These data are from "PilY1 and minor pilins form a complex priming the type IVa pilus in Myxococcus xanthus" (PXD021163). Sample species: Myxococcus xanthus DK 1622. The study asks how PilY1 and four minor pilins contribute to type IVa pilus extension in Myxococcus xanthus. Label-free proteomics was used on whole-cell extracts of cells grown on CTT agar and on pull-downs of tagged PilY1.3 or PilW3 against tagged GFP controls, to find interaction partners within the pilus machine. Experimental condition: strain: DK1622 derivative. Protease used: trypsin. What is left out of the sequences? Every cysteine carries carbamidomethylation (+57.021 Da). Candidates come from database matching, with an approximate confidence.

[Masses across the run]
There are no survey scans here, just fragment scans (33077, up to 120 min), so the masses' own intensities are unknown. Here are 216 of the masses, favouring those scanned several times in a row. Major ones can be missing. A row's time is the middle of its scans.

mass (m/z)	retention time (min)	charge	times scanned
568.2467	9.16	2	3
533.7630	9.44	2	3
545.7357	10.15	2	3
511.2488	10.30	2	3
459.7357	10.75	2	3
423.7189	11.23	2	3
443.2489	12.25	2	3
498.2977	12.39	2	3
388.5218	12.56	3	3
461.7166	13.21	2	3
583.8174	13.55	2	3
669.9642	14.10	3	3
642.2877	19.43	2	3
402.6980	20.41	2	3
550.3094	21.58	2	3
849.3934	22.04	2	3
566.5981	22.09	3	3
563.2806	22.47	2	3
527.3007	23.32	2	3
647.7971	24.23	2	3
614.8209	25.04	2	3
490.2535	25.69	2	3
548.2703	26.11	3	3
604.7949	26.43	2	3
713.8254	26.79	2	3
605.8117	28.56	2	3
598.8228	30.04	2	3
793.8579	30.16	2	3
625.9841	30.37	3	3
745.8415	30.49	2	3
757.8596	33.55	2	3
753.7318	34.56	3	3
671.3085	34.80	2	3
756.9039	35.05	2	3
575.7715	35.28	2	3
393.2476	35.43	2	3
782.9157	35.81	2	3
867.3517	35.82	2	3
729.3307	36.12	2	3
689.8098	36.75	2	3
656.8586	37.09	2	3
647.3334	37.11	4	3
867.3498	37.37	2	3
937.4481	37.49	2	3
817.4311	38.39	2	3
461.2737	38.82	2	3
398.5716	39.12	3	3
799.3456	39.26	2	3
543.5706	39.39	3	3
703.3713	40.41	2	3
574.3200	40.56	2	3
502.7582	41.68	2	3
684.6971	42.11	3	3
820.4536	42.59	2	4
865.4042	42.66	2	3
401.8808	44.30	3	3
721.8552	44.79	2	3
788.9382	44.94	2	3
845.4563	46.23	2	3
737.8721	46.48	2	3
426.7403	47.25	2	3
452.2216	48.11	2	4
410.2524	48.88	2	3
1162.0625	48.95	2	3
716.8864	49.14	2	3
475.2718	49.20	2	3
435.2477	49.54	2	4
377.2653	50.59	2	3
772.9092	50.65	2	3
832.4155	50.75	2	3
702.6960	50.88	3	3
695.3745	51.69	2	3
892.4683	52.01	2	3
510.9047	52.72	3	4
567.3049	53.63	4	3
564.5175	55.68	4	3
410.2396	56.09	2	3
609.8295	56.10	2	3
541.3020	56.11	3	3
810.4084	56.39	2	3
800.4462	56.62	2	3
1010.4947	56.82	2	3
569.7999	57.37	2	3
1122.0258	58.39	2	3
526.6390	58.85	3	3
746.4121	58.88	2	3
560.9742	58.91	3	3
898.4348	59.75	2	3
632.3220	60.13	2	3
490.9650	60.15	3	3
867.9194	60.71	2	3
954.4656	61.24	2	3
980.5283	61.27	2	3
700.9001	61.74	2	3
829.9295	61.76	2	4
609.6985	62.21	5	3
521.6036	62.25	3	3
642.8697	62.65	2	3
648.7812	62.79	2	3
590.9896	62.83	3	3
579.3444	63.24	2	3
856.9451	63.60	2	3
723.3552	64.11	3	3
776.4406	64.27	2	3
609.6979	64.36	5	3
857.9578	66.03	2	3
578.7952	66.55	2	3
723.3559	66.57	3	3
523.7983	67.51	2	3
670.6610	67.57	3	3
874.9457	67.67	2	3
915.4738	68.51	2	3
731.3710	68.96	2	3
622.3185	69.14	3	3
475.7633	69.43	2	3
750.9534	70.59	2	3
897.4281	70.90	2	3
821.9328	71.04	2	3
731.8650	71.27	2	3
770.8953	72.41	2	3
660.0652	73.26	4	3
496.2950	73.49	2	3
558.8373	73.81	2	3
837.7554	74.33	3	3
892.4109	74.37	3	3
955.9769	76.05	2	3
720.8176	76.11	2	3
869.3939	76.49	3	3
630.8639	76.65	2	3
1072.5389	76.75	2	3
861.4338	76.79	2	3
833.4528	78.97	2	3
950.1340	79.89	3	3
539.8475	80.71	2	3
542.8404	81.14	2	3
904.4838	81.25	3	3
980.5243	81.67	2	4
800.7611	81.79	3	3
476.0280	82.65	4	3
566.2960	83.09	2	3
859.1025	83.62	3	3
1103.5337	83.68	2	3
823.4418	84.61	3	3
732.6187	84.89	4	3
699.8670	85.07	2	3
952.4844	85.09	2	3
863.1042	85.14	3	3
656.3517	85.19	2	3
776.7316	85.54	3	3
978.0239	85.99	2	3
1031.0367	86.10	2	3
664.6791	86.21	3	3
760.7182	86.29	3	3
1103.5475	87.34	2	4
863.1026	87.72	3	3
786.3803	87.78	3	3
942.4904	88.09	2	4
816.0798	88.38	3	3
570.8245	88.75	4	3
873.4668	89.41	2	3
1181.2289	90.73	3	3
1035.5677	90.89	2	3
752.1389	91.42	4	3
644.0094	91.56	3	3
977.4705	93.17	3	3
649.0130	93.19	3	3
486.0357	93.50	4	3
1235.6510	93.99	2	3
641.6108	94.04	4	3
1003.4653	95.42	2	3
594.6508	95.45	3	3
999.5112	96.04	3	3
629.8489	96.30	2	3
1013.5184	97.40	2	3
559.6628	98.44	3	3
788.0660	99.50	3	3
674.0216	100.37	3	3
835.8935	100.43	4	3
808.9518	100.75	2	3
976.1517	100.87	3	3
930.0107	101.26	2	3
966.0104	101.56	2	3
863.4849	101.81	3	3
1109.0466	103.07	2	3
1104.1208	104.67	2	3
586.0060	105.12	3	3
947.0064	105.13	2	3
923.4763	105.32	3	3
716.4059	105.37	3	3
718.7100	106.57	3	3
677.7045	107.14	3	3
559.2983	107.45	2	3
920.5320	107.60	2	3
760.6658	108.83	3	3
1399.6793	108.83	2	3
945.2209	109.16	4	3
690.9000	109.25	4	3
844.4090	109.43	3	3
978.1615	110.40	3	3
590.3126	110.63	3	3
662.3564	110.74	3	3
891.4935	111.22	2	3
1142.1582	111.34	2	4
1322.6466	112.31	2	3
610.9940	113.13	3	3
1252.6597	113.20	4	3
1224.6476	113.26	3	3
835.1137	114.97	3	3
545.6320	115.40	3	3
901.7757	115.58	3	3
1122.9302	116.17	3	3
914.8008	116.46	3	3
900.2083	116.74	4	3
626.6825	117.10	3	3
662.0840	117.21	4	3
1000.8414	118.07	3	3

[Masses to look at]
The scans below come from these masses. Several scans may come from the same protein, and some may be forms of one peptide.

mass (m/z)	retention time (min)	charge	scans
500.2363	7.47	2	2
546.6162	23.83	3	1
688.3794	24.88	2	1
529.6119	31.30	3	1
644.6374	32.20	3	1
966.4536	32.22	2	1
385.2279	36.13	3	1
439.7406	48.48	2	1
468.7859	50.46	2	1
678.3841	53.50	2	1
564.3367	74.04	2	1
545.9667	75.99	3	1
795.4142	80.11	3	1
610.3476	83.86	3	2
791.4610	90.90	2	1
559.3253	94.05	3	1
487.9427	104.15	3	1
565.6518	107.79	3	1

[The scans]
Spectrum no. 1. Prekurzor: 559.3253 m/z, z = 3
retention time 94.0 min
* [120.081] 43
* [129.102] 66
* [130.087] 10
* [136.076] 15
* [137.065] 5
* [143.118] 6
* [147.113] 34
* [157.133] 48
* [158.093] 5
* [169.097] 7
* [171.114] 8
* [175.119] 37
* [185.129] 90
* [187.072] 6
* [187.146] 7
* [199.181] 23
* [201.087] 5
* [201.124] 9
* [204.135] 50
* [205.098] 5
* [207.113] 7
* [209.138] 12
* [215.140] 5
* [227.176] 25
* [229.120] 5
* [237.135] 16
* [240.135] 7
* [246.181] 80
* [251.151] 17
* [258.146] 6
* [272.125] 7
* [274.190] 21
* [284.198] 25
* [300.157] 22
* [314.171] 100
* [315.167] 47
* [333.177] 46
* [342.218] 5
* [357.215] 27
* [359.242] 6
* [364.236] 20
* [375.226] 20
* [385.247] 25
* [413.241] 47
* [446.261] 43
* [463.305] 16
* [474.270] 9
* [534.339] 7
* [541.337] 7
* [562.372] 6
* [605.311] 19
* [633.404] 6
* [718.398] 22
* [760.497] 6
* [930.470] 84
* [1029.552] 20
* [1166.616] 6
Best candidate: IAVLLHVPDIMAEVR (99%)
From: Gliding motility regulatory protein (frzE, P18769)
Assignments:
- 157.133: a2+
- 158.093: y1-NH3+
- 175.119: y1+
- 185.129: b2+
- 274.190: y2+
- 284.198: b3+
- 300.157: AEV internal
- 364.236: LLH internal
- 463.305: VLLH internal
- 474.270: y4+
- 605.311: y5+
- 718.398: y6+
- 930.470: y8+
- 1029.552: y9+
- 1166.616: y10+

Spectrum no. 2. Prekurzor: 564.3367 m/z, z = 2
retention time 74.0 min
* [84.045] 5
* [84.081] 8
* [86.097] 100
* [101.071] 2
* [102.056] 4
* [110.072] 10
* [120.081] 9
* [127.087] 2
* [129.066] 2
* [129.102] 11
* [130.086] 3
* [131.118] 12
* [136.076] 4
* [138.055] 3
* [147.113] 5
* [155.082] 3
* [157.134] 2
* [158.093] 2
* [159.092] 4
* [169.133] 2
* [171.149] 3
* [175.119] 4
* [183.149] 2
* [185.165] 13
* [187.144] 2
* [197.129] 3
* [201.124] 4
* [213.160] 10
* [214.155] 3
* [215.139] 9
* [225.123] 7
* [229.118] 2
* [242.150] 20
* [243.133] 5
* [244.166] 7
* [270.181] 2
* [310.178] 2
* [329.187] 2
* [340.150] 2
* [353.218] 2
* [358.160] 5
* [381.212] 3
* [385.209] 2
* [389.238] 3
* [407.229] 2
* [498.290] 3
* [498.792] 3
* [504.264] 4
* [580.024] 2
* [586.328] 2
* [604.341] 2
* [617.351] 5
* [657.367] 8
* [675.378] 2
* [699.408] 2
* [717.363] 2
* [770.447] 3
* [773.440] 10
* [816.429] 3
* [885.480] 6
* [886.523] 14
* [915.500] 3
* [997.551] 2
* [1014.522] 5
Best candidate: IQLGVLDLEK (99%)
From: Gliding motility regulatory protein (frzE, P18769)
Assignments:
- 84.045: immonium E-H2O
- 84.081: immonium K-NH3
- 86.097: immonium L/I
- 101.071: immonium Q
- 102.056: immonium E
- 129.102: y1-H2O+
- 130.086: y1-NH3+
- 147.113: y1+
- 185.165: VL-CO internal
- 201.124: LD-CO internal
- 213.160: VL internal
- 214.155: a2+
- 215.139: LE-CO internal
- 225.123: b2-NH3+
- 229.118: LD internal
- 242.150: b2+
- 243.133: LE internal
- 270.181: LGV internal
- 340.150: DLE-H2O internal
- 358.160: DLE internal
- 385.209: GVLD internal
- 389.238: y3+
- 498.792: y9-H2O++
- 504.264: y4+
- 617.351: y5+
- 773.440: y7+
- 886.523: y8+
- 997.551: y9-NH3+

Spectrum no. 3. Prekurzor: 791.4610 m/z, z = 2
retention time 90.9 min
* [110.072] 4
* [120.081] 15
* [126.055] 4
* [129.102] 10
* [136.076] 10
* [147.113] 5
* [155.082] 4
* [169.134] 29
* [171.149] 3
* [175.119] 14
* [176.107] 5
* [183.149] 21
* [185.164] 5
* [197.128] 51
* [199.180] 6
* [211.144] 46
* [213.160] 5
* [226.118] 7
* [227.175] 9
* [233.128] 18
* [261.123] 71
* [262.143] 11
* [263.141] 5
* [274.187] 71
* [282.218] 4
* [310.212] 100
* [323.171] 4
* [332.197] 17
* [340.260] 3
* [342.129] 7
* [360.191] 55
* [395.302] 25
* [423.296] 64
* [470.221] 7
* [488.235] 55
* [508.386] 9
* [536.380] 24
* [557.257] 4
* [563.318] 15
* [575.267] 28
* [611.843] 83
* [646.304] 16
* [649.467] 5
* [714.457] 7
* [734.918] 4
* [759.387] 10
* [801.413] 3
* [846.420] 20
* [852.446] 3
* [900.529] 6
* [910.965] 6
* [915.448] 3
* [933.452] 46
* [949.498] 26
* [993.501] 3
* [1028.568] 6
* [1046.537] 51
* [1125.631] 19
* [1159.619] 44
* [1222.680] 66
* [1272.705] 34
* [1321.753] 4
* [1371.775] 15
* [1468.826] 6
Best candidate: IPVIILSSLASPEDK (99%)
From: Gliding motility regulatory protein (frzE, P18769)
Assignments:
- 129.102: y1-H2O+
- 147.113: y1+
- 169.134: PV-CO internal
- 183.149: a2+
- 185.164: VI-CO internal
- 197.128: PV internal
- 199.180: II-CO internal
- 211.144: b2+
- 213.160: VI internal
- 227.175: II internal
- 262.143: y2+
- 282.218: a3+
- 310.212: b3+
- 340.260: IIL internal
- 342.129: PED internal
- 395.302: a4+
- 423.296: b4+
- 470.221: y4-H2O+
- 488.235: y4+
- 508.386: a5+
- 536.380: b5+
- 557.257: y5-H2O+
- 575.267: y5+
- 646.304: y6+
- 649.467: b6+
- 734.918: y14++
- 759.387: y7+
- 846.420: y8+
- 915.448: y9-H2O+
- 933.452: y9+
- 1046.537: y10+
- 1159.619: y11+
- 1272.705: y12+
- 1371.775: y13+
- 1468.826: y14+

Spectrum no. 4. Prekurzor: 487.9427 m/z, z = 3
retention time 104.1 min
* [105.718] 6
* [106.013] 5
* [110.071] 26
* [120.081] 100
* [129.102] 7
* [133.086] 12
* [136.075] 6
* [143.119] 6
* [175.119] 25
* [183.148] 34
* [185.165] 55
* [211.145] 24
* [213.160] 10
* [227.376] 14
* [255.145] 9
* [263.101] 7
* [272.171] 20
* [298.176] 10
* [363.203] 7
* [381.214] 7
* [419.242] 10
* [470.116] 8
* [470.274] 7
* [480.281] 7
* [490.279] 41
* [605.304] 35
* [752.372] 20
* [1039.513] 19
Best candidate: LVPLSTVFDAFPR (99%)
From: Gliding motility regulatory protein (frzE, P18769)
Assignments:
- 120.081: immonium F
- 175.119: y1+
- 183.148: PL-CO internal
- 185.165: a2+
- 211.145: PL internal
- 213.160: b2+
- 255.145: y2-NH3+
- 263.101: FD internal
- 272.171: y2+
- 298.176: PLS internal
- 419.242: y3+
- 490.279: y4+
- 605.304: y5+
- 752.372: y6+
- 1039.513: y9+

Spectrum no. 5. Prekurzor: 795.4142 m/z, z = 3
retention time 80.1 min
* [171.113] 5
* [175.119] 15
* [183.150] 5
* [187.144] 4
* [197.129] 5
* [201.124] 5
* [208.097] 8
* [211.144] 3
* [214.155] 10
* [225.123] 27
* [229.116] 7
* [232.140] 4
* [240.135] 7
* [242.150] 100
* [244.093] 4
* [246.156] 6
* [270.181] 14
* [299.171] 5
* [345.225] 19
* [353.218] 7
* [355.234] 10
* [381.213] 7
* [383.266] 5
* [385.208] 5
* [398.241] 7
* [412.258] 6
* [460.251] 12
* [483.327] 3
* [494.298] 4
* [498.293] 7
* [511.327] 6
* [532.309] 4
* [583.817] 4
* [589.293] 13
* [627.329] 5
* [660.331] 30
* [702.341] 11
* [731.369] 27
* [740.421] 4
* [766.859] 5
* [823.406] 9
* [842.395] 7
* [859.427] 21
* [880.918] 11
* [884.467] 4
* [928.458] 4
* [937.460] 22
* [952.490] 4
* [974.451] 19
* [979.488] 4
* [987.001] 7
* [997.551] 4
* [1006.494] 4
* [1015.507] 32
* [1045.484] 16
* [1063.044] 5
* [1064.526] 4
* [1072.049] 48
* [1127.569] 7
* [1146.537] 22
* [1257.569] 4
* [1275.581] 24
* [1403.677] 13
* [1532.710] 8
Best candidate: IQLGVLDLEKETADQAAEDVAR (99%)
From: Gliding motility regulatory protein (frzE, P18769)
Assignments:
- 171.113: LG internal
- 175.119: y1+
- 201.124: LD-CO internal
- 214.155: a2+
- 225.123: b2-NH3+
- 229.116: LD internal
- 242.150: b2+
- 244.093: DQ internal
- 246.156: y2+
- 270.181: LGV internal
- 299.171: QLG internal
- 345.225: y3+
- 355.234: b3+
- 383.266: LGVL internal
- 385.208: GVLD internal
- 398.241: QLGV internal
- 412.258: b4+
- 460.251: y4+
- 483.327: a5+
- 494.298: b5-NH3+
- 511.327: b5+
- 589.293: y5+
- 660.331: y6+
- 702.341: y13++
- 731.369: y7+
- 766.859: y14++
- 823.406: y15++
- 842.395: y8-NH3+
- 859.427: y8+
- 880.918: y16++
- 928.458: y17-H2O++
- 937.460: y17++
- 974.451: y9+
- 987.001: y18++
- 1006.494: y19-H2O++
- 1015.507: y19++
- 1045.484: y10+
- 1063.044: y20-H2O++
- 1072.049: y20++
- 1127.569: y21-NH3++
- 1146.537: y11+
- 1257.569: y12-H2O+
- 1275.581: y12+
- 1403.677: y13+
- 1532.710: y14+

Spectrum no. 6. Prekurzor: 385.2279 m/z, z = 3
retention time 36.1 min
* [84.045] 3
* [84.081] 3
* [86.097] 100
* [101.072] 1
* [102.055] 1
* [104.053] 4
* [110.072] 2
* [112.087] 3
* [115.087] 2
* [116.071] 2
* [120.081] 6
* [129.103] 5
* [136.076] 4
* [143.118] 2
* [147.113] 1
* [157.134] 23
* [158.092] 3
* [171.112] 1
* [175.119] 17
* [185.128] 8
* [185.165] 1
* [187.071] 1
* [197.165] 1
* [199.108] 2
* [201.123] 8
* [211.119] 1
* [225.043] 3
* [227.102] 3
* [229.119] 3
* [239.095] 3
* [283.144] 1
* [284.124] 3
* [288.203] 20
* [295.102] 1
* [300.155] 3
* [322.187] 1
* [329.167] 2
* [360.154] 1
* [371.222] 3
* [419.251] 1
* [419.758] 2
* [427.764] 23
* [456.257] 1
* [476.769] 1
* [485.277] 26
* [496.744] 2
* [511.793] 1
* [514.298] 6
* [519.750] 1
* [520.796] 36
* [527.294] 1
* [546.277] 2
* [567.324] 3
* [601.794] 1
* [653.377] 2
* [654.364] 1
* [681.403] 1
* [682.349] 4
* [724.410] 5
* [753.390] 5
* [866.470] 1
Best candidate: LADLARPELR (99%)
From: PBS lyase HEAT-like repeat protein (MXAN_2805, Q1D8K1)
Assignments:
- 84.045: immonium E-H2O
- 86.097: immonium L/I
- 102.055: immonium E
- 112.087: immonium R-NH3
- 157.134: a2+
- 158.092: y1-NH3+
- 175.119: y1+
- 185.128: b2+
- 187.071: AD internal
- 199.108: PE-CO internal
- 201.123: DL-CO internal
- 227.102: PE internal
- 229.119: DL internal
- 288.203: y2+
- 300.155: b3+
- 371.222: y6++
- 419.251: y7-NH3++
- 427.764: y7++
- 456.257: DLAR internal
- 476.769: y8-NH3++
- 485.277: y8++
- 511.793: y9-H2O++
- 514.298: y4+
- 520.796: y9++
- 653.377: y5-NH3+
- 724.410: y6-NH3+
- 866.470: b8+

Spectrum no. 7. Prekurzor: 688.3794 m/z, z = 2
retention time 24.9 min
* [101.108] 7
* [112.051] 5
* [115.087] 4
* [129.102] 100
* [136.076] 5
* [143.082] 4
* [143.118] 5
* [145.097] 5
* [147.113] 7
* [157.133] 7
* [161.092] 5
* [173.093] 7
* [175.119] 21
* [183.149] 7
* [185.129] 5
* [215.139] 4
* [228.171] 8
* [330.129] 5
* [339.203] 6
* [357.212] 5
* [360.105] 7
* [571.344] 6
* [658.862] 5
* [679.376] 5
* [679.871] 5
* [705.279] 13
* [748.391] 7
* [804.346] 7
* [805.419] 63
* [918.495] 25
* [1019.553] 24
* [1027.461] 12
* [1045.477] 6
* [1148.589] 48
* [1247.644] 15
Best candidate: KVETLGGSVGVSSR (99%)
From: Gliding motility regulatory protein (frzE, P18769)
Assignments:
- 101.108: a1+
- 175.119: y1+
- 215.139: TL internal
- 228.171: b2+
- 339.203: b3-H2O+
- 357.212: b3+
- 571.344: b5+
- 679.376: parent-H2O++
- 679.871: parent-NH3++
- 748.391: y8+
- 805.419: y9+
- 918.495: y10+
- 1019.553: y11+
- 1148.589: y12+
- 1247.644: y13+

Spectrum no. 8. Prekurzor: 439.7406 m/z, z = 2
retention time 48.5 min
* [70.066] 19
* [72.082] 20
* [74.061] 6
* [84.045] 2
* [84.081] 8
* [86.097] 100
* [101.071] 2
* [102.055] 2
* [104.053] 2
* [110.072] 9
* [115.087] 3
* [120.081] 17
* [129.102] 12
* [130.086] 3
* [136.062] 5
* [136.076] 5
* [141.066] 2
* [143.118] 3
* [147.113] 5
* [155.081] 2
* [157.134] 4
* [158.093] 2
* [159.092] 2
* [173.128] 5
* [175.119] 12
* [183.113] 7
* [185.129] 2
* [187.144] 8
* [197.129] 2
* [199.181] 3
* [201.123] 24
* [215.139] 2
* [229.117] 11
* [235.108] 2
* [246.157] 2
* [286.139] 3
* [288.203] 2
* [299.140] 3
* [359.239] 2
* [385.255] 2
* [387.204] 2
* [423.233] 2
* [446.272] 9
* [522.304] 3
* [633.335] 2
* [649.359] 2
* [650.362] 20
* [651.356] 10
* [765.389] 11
Best candidate: LDGFSLAR (99%)
From: Gliding motility regulatory protein (frzE, P18769)
Assignments:
- 86.097: immonium L/I
- 120.081: immonium F
- 157.134: LA-CO internal
- 158.093: y1-NH3+
- 175.119: y1+
- 185.129: LA internal
- 201.123: a2+
- 229.117: b2+
- 235.108: FS internal
- 246.157: y2+
- 286.139: b3+
- 359.239: y3+
- 446.272: y4+
- 650.362: y6+
- 765.389: y7+

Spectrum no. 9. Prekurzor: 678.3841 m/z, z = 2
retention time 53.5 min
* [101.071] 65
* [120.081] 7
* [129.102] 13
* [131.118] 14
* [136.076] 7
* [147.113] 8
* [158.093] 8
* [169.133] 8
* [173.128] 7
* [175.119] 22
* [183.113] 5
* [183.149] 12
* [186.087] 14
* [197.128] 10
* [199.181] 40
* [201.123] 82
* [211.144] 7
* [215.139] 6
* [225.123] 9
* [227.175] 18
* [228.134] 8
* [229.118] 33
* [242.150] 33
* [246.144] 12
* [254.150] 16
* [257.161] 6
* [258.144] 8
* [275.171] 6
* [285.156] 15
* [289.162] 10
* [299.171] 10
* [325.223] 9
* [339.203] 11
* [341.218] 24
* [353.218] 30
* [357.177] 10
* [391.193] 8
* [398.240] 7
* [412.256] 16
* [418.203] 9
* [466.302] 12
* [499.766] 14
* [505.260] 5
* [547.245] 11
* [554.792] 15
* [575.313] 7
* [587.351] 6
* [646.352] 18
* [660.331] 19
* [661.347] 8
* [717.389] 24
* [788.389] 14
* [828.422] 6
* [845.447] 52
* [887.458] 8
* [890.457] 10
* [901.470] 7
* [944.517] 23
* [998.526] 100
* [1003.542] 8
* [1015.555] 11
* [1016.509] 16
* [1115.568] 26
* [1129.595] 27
Best candidate: LINAVQAAALSER (99%)
From: Gliding motility regulatory protein (frzE, P18769)
Assignments:
- 101.071: immonium Q
- 158.093: y1-NH3+
- 175.119: y1+
- 199.181: a2+
- 227.175: b2+
- 285.156: NAV internal
- 299.171: INA internal
- 341.218: b3+
- 391.193: y3+
- 398.240: INAV internal
- 412.256: b4+
- 499.766: y10-NH3++
- 575.313: y5+
- 646.352: y6+
- 717.389: y7+
- 828.422: y8-NH3+
- 845.447: y8+
- 944.517: y9+
- 998.526: y10-NH3+
- 1015.555: y10+
- 1129.595: y11+
Likely co-fragmented peptide: DLQPLQLEEGGR, charge 2, m/z 677.85; its peaks: b2+ 229.118, y3+ 289.162, b3+ 357.177, y4+ 418.203, y5+ 547.245, y6+ 660.331, y7+ 788.389, y8+ 901.470

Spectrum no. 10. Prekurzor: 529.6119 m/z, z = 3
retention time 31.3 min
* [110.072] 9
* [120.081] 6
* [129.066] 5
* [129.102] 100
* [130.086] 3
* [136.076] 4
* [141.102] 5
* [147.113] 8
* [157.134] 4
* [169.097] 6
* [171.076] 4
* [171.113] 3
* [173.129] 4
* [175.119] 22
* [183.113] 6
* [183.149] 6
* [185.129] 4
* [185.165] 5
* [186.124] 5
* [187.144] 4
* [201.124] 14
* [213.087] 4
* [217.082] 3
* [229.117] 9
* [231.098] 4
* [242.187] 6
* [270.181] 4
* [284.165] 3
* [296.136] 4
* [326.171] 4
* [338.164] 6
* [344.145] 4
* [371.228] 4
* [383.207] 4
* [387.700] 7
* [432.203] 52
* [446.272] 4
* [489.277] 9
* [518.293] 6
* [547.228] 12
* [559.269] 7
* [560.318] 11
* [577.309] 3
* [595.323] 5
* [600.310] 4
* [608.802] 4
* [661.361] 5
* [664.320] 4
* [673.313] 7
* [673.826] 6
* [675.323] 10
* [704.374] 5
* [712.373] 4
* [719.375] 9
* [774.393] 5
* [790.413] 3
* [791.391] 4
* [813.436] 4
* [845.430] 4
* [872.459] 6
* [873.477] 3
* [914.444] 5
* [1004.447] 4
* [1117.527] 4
Best candidate: LKEVLDDVKDPCR (99%)
From: PBS lyase HEAT-like repeat protein (MXAN_2805, Q1D8K1)
Assignments:
- 175.119: y1+
- 242.187: b2+
- 338.164: y5++
- 344.145: LDD internal
- 371.228: b3+
- 387.700: y6++
- 432.203: y3+
- 547.228: y4+
- 559.269: y9++
- 608.802: y10++
- 664.320: y11-H2O++
- 675.323: y5+
- 774.393: y6+
- 813.436: b7+
- 1004.447: y8+
- 1117.527: y9+

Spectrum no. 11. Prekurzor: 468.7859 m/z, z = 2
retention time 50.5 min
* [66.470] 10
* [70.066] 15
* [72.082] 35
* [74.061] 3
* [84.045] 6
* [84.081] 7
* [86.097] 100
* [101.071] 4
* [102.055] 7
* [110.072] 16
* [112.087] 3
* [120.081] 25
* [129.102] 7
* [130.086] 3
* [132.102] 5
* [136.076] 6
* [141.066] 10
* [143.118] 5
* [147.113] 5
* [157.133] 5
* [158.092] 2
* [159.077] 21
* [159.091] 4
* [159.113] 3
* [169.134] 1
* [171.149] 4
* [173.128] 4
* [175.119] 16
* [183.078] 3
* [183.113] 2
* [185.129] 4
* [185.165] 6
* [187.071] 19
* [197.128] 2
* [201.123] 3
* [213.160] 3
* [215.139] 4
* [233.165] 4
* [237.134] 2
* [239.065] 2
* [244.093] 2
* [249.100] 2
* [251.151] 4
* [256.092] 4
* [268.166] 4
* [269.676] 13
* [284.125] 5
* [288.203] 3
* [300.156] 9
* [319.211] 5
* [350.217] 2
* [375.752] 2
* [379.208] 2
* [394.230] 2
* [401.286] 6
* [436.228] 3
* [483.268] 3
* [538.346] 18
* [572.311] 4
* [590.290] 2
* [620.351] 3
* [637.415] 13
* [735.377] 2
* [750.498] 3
Best candidate: DALVHLLR (99%)
From: Gliding motility regulatory protein (frzE, P18769)
Assignments:
- 72.082: immonium V
- 86.097: immonium L/I
- 110.072: immonium H
- 112.087: immonium R-NH3
- 157.133: AL-CO internal
- 158.092: y1-NH3+
- 159.077: a2+
- 175.119: y1+
- 185.129: AL internal
- 185.165: LV-CO internal
- 187.071: b2+
- 213.160: LV internal
- 237.134: VH internal
- 251.151: HL internal
- 269.676: y4++
- 288.203: y2+
- 300.156: b3+
- 319.211: y5++
- 350.217: LVH internal
- 375.752: y6++
- 401.286: y3+
- 538.346: y4+
- 637.415: y5+
- 750.498: y6+

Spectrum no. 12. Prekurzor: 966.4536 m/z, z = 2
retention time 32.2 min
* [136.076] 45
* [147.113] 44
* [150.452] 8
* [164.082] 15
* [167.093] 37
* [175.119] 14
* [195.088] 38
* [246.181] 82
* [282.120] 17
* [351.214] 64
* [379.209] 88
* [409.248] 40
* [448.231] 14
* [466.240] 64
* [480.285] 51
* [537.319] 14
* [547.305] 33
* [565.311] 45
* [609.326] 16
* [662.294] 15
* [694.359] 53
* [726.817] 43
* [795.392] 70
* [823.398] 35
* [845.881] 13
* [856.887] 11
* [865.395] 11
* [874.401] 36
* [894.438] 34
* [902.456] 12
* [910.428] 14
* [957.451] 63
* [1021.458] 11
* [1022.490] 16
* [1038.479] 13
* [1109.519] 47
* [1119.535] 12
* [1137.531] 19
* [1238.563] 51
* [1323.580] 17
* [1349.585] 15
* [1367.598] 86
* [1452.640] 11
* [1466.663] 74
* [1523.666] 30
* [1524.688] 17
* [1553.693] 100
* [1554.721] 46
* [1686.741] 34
Best candidate: ALGHSVEEAQDGEEAYVK (99%)
From: Gliding motility regulatory protein (frzE, P18769)
Assignments:
- 136.076: immonium Y
- 147.113: y1+
- 167.093: GH-CO internal
- 195.088: GH internal
- 246.181: y2+
- 282.120: GHS internal
- 351.214: a4+
- 379.209: b4+
- 409.248: y3+
- 448.231: b5-H2O+
- 466.240: b5+
- 480.285: y4+
- 537.319: a6+
- 547.305: b6-H2O+
- 565.311: b6+
- 609.326: y5+
- 662.294: b13++
- 694.359: b7+
- 726.817: b14++
- 795.392: y7+
- 823.398: b8+
- 845.881: y15++
- 865.395: y16-H2O++
- 874.401: y16++
- 894.438: b9+
- 910.428: y8+
- 957.451: parent-H2O++
- 1021.458: y9-NH3+
- 1022.490: b10+
- 1038.479: y9+
- 1109.519: y10+
- 1137.531: b11+
- 1238.563: y11+
- 1323.580: b13+
- 1349.585: y12-H2O+
- 1367.598: y12+
- 1452.640: b14+
- 1466.663: y13+
- 1523.666: b15+
- 1553.693: y14+
- 1686.741: b16+

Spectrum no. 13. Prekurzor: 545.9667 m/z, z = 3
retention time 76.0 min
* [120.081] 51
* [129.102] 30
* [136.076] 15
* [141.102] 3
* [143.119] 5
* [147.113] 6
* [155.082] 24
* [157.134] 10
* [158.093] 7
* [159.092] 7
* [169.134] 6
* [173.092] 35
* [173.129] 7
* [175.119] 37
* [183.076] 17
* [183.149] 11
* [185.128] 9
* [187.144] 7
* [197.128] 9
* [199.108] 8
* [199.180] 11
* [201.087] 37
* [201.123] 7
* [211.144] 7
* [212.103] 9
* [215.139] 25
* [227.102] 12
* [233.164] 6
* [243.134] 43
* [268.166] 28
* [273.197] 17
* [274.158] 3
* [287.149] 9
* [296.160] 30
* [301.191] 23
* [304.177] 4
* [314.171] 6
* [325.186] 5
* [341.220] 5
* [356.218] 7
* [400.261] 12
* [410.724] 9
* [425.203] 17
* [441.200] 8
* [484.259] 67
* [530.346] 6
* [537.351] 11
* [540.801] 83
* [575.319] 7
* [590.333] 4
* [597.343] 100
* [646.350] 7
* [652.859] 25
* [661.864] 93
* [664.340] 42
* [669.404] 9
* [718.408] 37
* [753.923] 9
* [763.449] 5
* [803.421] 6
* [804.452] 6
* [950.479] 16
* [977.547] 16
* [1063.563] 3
Best candidate: EAIELIFRPGFSTR (99%)
From: Gliding motility regulatory protein (frzE, P18769)
Assignments:
- 120.081: immonium F
- 155.082: PG internal
- 157.134: AI-CO internal
- 158.093: y1-NH3+
- 173.092: a2+
- 175.119: y1+
- 183.076: b2-H2O+
- 185.128: AI internal
- 201.087: b2+
- 215.139: IE-CO internal
- 243.134: IE internal
- 296.160: b3-H2O+
- 304.177: FR internal
- 314.171: b3+
- 356.218: IEL internal
- 410.724: y7++
- 425.203: b4-H2O+
- 484.259: y8++
- 530.346: LIFR internal
- 540.801: y9++
- 597.343: y10++
- 652.859: y11-H2O++
- 661.864: y11++
- 664.340: y6+
- 718.408: y12++
- 753.923: y13++
- 803.421: y7-NH3+
- 950.479: y8-NH3+
- 1063.563: y9-NH3+

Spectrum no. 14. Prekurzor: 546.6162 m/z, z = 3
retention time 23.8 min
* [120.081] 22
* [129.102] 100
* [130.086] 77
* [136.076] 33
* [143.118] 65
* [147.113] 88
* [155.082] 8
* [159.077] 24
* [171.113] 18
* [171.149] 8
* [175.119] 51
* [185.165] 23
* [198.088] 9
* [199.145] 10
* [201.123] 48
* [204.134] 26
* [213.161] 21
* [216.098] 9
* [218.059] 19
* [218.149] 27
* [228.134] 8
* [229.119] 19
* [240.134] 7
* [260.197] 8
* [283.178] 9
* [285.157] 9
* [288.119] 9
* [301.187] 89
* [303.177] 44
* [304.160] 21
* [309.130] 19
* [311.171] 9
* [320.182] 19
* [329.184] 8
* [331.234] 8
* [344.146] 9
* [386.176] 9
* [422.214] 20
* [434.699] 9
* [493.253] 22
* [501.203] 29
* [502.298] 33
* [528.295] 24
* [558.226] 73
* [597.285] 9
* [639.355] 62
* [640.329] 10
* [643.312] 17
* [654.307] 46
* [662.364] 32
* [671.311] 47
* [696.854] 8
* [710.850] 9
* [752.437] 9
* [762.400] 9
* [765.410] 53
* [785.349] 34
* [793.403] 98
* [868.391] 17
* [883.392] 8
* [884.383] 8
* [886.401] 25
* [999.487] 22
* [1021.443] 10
Best candidate: RNDDGINTLHGNLAK (99%)
From: Gliding motility regulatory protein (frzE, P18769)
Assignments:
- 129.102: y1-H2O+
- 130.086: y1-NH3+
- 143.118: GI-CO internal
- 147.113: y1+
- 171.113: GI internal
- 198.088: NT-H2O internal
- 201.123: y2-NH3+
- 216.098: NT internal
- 218.149: y2+
- 228.134: IN internal
- 285.157: GIN internal
- 309.130: HGN internal
- 311.171: INT-H2O internal
- 320.182: y6++
- 329.184: INT internal
- 331.234: y3+
- 386.176: b3+
- 422.214: LHGN internal
- 434.699: b8-H2O++
- 501.203: b4+
- 502.298: y5+
- 558.226: b5+
- 597.285: b11++
- 639.355: y6+
- 643.312: a6+
- 654.307: b12++
- 671.311: b6+
- 710.850: b13++
- 752.437: y7+
- 785.349: b7+
- 868.391: b8-H2O+
- 886.401: b8+
- 999.487: b9+

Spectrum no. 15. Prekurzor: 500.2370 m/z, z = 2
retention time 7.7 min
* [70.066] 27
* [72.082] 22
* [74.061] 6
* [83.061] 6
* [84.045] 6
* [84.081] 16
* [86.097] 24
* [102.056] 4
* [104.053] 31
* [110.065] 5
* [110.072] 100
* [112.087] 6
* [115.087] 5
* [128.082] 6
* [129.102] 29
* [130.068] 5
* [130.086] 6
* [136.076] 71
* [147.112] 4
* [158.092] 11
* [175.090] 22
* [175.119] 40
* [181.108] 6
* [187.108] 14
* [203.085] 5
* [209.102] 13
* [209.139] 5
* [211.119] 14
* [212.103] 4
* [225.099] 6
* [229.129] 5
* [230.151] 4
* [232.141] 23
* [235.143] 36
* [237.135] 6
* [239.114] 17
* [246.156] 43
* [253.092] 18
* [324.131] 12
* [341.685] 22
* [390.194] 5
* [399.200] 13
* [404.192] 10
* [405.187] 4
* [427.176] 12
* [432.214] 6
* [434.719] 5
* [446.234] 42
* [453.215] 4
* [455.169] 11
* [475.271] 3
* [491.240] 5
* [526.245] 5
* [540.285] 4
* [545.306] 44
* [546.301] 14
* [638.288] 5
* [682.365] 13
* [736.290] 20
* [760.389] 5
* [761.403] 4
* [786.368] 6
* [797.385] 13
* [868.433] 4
Best candidate: MADHVAEAR (99%)
From: Gliding motility regulatory protein (frzE, P18769)
Assignments:
- 72.082: immonium V
- 84.045: immonium E-H2O
- 102.056: immonium E
- 104.053: immonium M
- 110.072: immonium H
- 112.087: immonium R-NH3
- 158.092: y1-NH3+
- 175.090: a2+
- 175.119: y1+
- 203.085: b2+
- 209.139: HV-CO internal
- 225.099: DH-CO internal
- 229.129: y2-NH3+
- 237.135: HV internal
- 246.156: y2+
- 253.092: DH internal
- 324.131: ADH internal
- 341.685: y6++
- 390.194: y7-H2O++
- 399.200: y7++
- 427.176: a4+
- 434.719: y8++
- 446.234: y4+
- 455.169: b4+
- 545.306: y5+
- 682.365: y6+
- 797.385: y7+
- 868.433: y8+

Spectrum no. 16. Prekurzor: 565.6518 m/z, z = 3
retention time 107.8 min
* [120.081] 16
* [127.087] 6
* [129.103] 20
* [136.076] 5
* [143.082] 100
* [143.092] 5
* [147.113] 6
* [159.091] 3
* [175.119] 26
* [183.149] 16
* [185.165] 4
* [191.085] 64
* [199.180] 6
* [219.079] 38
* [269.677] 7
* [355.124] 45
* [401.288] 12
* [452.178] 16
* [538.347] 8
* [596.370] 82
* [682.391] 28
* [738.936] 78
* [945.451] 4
Relative to scan 11, the neutral mass is about 758.38 Da heavier. The peaks in common include that scan's y1+, y3+, y4+ and y4++. Moved by the same mass: that scan's b2+ to 945.451 (b9+ here).
Best candidate: SMLGDVRDALVHLLR (99%)
From: Gliding motility regulatory protein (frzE, P18769)
Assignments:
- 175.119: y1+
- 191.085: a2+
- 219.079: b2+
- 269.677: y4++
- 401.288: y3+
- 538.347: y4+
- 596.370: y10++
- 682.391: y12++
- 738.936: y13++
- 945.451: b9+

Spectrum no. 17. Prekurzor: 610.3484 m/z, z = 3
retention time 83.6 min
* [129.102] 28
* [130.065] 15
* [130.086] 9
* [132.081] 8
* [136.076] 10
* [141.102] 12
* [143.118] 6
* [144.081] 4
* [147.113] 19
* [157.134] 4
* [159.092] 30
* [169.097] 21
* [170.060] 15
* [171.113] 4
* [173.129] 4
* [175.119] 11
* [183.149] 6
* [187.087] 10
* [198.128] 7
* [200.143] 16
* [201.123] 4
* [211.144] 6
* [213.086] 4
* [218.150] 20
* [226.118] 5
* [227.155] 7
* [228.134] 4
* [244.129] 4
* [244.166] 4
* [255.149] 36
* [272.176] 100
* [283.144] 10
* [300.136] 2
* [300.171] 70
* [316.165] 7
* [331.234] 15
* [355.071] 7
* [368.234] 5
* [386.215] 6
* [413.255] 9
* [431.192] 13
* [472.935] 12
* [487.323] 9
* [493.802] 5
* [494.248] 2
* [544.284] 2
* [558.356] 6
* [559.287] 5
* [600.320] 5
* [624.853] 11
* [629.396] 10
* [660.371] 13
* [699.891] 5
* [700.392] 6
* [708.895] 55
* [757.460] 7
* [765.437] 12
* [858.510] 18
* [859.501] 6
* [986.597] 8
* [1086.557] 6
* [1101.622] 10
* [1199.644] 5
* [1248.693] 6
Best candidate: WLLPAFDKTQAAGVLAK (99%)
From: PBS lyase HEAT-like repeat protein (MXAN_2805, Q1D8K1)
Assignments:
- 129.102: y1-H2O+
- 130.086: y1-NH3+
- 141.102: PA-CO internal
- 147.113: y1+
- 159.092: immonium W
- 169.097: PA internal
- 183.149: LP-CO internal
- 201.123: y2-NH3+
- 211.144: LP internal
- 218.150: y2+
- 228.134: AGV internal
- 244.129: DK internal
- 244.166: y5++
- 272.176: a2+
- 300.171: b2+
- 316.165: PAF internal
- 331.234: y3+
- 413.255: b3+
- 431.192: PAFD internal
- 472.935: y14+++
- 487.323: y5+
- 493.802: y10++
- 558.356: y6+
- 559.287: PAFDK internal
- 624.853: y12++
- 629.396: y7+
- 660.371: y13++
- 699.891: y14-H2O++
- 700.392: y14-H2O++ M+1
- 708.895: y14++
- 757.460: y8+
- 765.437: y15++
- 858.510: y9+
- 986.597: y10+
- 1101.622: y11+
- 1248.693: y12+

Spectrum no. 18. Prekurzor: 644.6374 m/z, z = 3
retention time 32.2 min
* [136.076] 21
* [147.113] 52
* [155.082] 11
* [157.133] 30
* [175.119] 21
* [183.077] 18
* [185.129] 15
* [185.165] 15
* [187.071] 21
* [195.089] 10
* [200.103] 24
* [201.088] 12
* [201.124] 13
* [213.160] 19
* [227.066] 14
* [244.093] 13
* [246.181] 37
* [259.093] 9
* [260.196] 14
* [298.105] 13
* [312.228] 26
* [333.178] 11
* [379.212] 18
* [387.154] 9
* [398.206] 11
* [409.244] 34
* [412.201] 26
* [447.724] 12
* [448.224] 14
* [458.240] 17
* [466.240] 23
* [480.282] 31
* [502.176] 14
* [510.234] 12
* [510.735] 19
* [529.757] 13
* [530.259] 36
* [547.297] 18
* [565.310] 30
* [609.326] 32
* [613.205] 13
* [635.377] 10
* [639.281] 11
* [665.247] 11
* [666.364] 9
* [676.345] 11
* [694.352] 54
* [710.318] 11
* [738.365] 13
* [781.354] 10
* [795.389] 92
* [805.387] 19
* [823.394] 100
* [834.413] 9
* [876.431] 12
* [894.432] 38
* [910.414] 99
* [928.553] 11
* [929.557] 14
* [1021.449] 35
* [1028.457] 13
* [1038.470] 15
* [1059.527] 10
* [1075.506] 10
The same neutral mass as scan 12, in a different charge state and at about the same time. Shared peaks include scan 12's y1+, y2+, y3+, y4+, y5+, y7+, y8+ and y9+.
Best candidate: ALGHSVEEAQDGEEAYVK (99%)
From: Gliding motility regulatory protein (frzE, P18769)
Assignments:
- 136.076: immonium Y
- 147.113: y1+
- 157.133: a2+
- 183.077: EA-H2O internal
- 185.129: b2+
- 187.071: GE internal
- 195.089: GH internal
- 200.103: AQ internal
- 201.088: EA internal
- 244.093: QD internal
- 246.181: y2+
- 259.093: EE internal
- 379.212: b4+
- 387.154: GEEA internal
- 409.244: y3+
- 412.201: b8++
- 447.724: b9++
- 466.240: b5+
- 480.282: y4+
- 510.735: y9-H2O++
- 547.297: b6-H2O+
- 565.310: b6+
- 609.326: y5+
- 676.345: b7-H2O+
- 694.352: b7+
- 738.365: y6+
- 795.389: y7+
- 805.387: b8-H2O+
- 823.394: b8+
- 876.431: b9-H2O+
- 894.432: b9+
- 910.414: y8+
- 1021.449: y9-NH3+
- 1038.470: y9+

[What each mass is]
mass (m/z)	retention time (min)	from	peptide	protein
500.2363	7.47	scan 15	MADHVAEAR	frzE
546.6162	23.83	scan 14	RNDDGINTLHGNLAK	frzE
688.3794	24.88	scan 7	KVETLGGSVGVSSR	frzE
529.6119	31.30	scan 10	LKEVLDDVKDPCR	PBS lyase HEAT-like repeat protein (Q1D8K1)
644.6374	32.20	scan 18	ALGHSVEEAQDGEEAYVK	frzE
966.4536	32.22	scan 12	ALGHSVEEAQDGEEAYVK	frzE
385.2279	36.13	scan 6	LADLARPELR	PBS lyase HEAT-like repeat protein (Q1D8K1)
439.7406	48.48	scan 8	LDGFSLAR	frzE
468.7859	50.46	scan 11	DALVHLLR	frzE
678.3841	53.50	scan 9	LINAVQAAALSER	frzE
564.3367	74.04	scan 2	IQLGVLDLEK	frzE
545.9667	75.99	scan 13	EAIELIFRPGFSTR	frzE
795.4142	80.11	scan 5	IQLGVLDLEKETADQAAEDVAR	frzE
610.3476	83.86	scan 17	WLLPAFDKTQAAGVLAK	PBS lyase HEAT-like repeat protein (Q1D8K1)
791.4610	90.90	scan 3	IPVIILSSLASPEDK	frzE
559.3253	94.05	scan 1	IAVLLHVPDIMAEVR	frzE
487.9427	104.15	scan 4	LVPLSTVFDAFPR	frzE
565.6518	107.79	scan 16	SMLGDVRDALVHLLR	frzE

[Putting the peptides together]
- Scans 1, 2, 3, 4, 5, 7, 8, 9, 11, 12, 13, 14, 15, 16 and 18: 14 peptides of Gliding motility regulatory protein (frzE, P18769). These scans cover residues 25-46, 299-335, 362-376, 436-462, 481-494, 630-644, 680-697, 715-722 and 733-747 of its 777 residues.
- Scans 6, 10 and 17: 3 peptides of PBS lyase HEAT-like repeat protein (MXAN_2805, Q1D8K1). These scans cover residues 100-109, 179-195 and 237-249 of its 325 residues.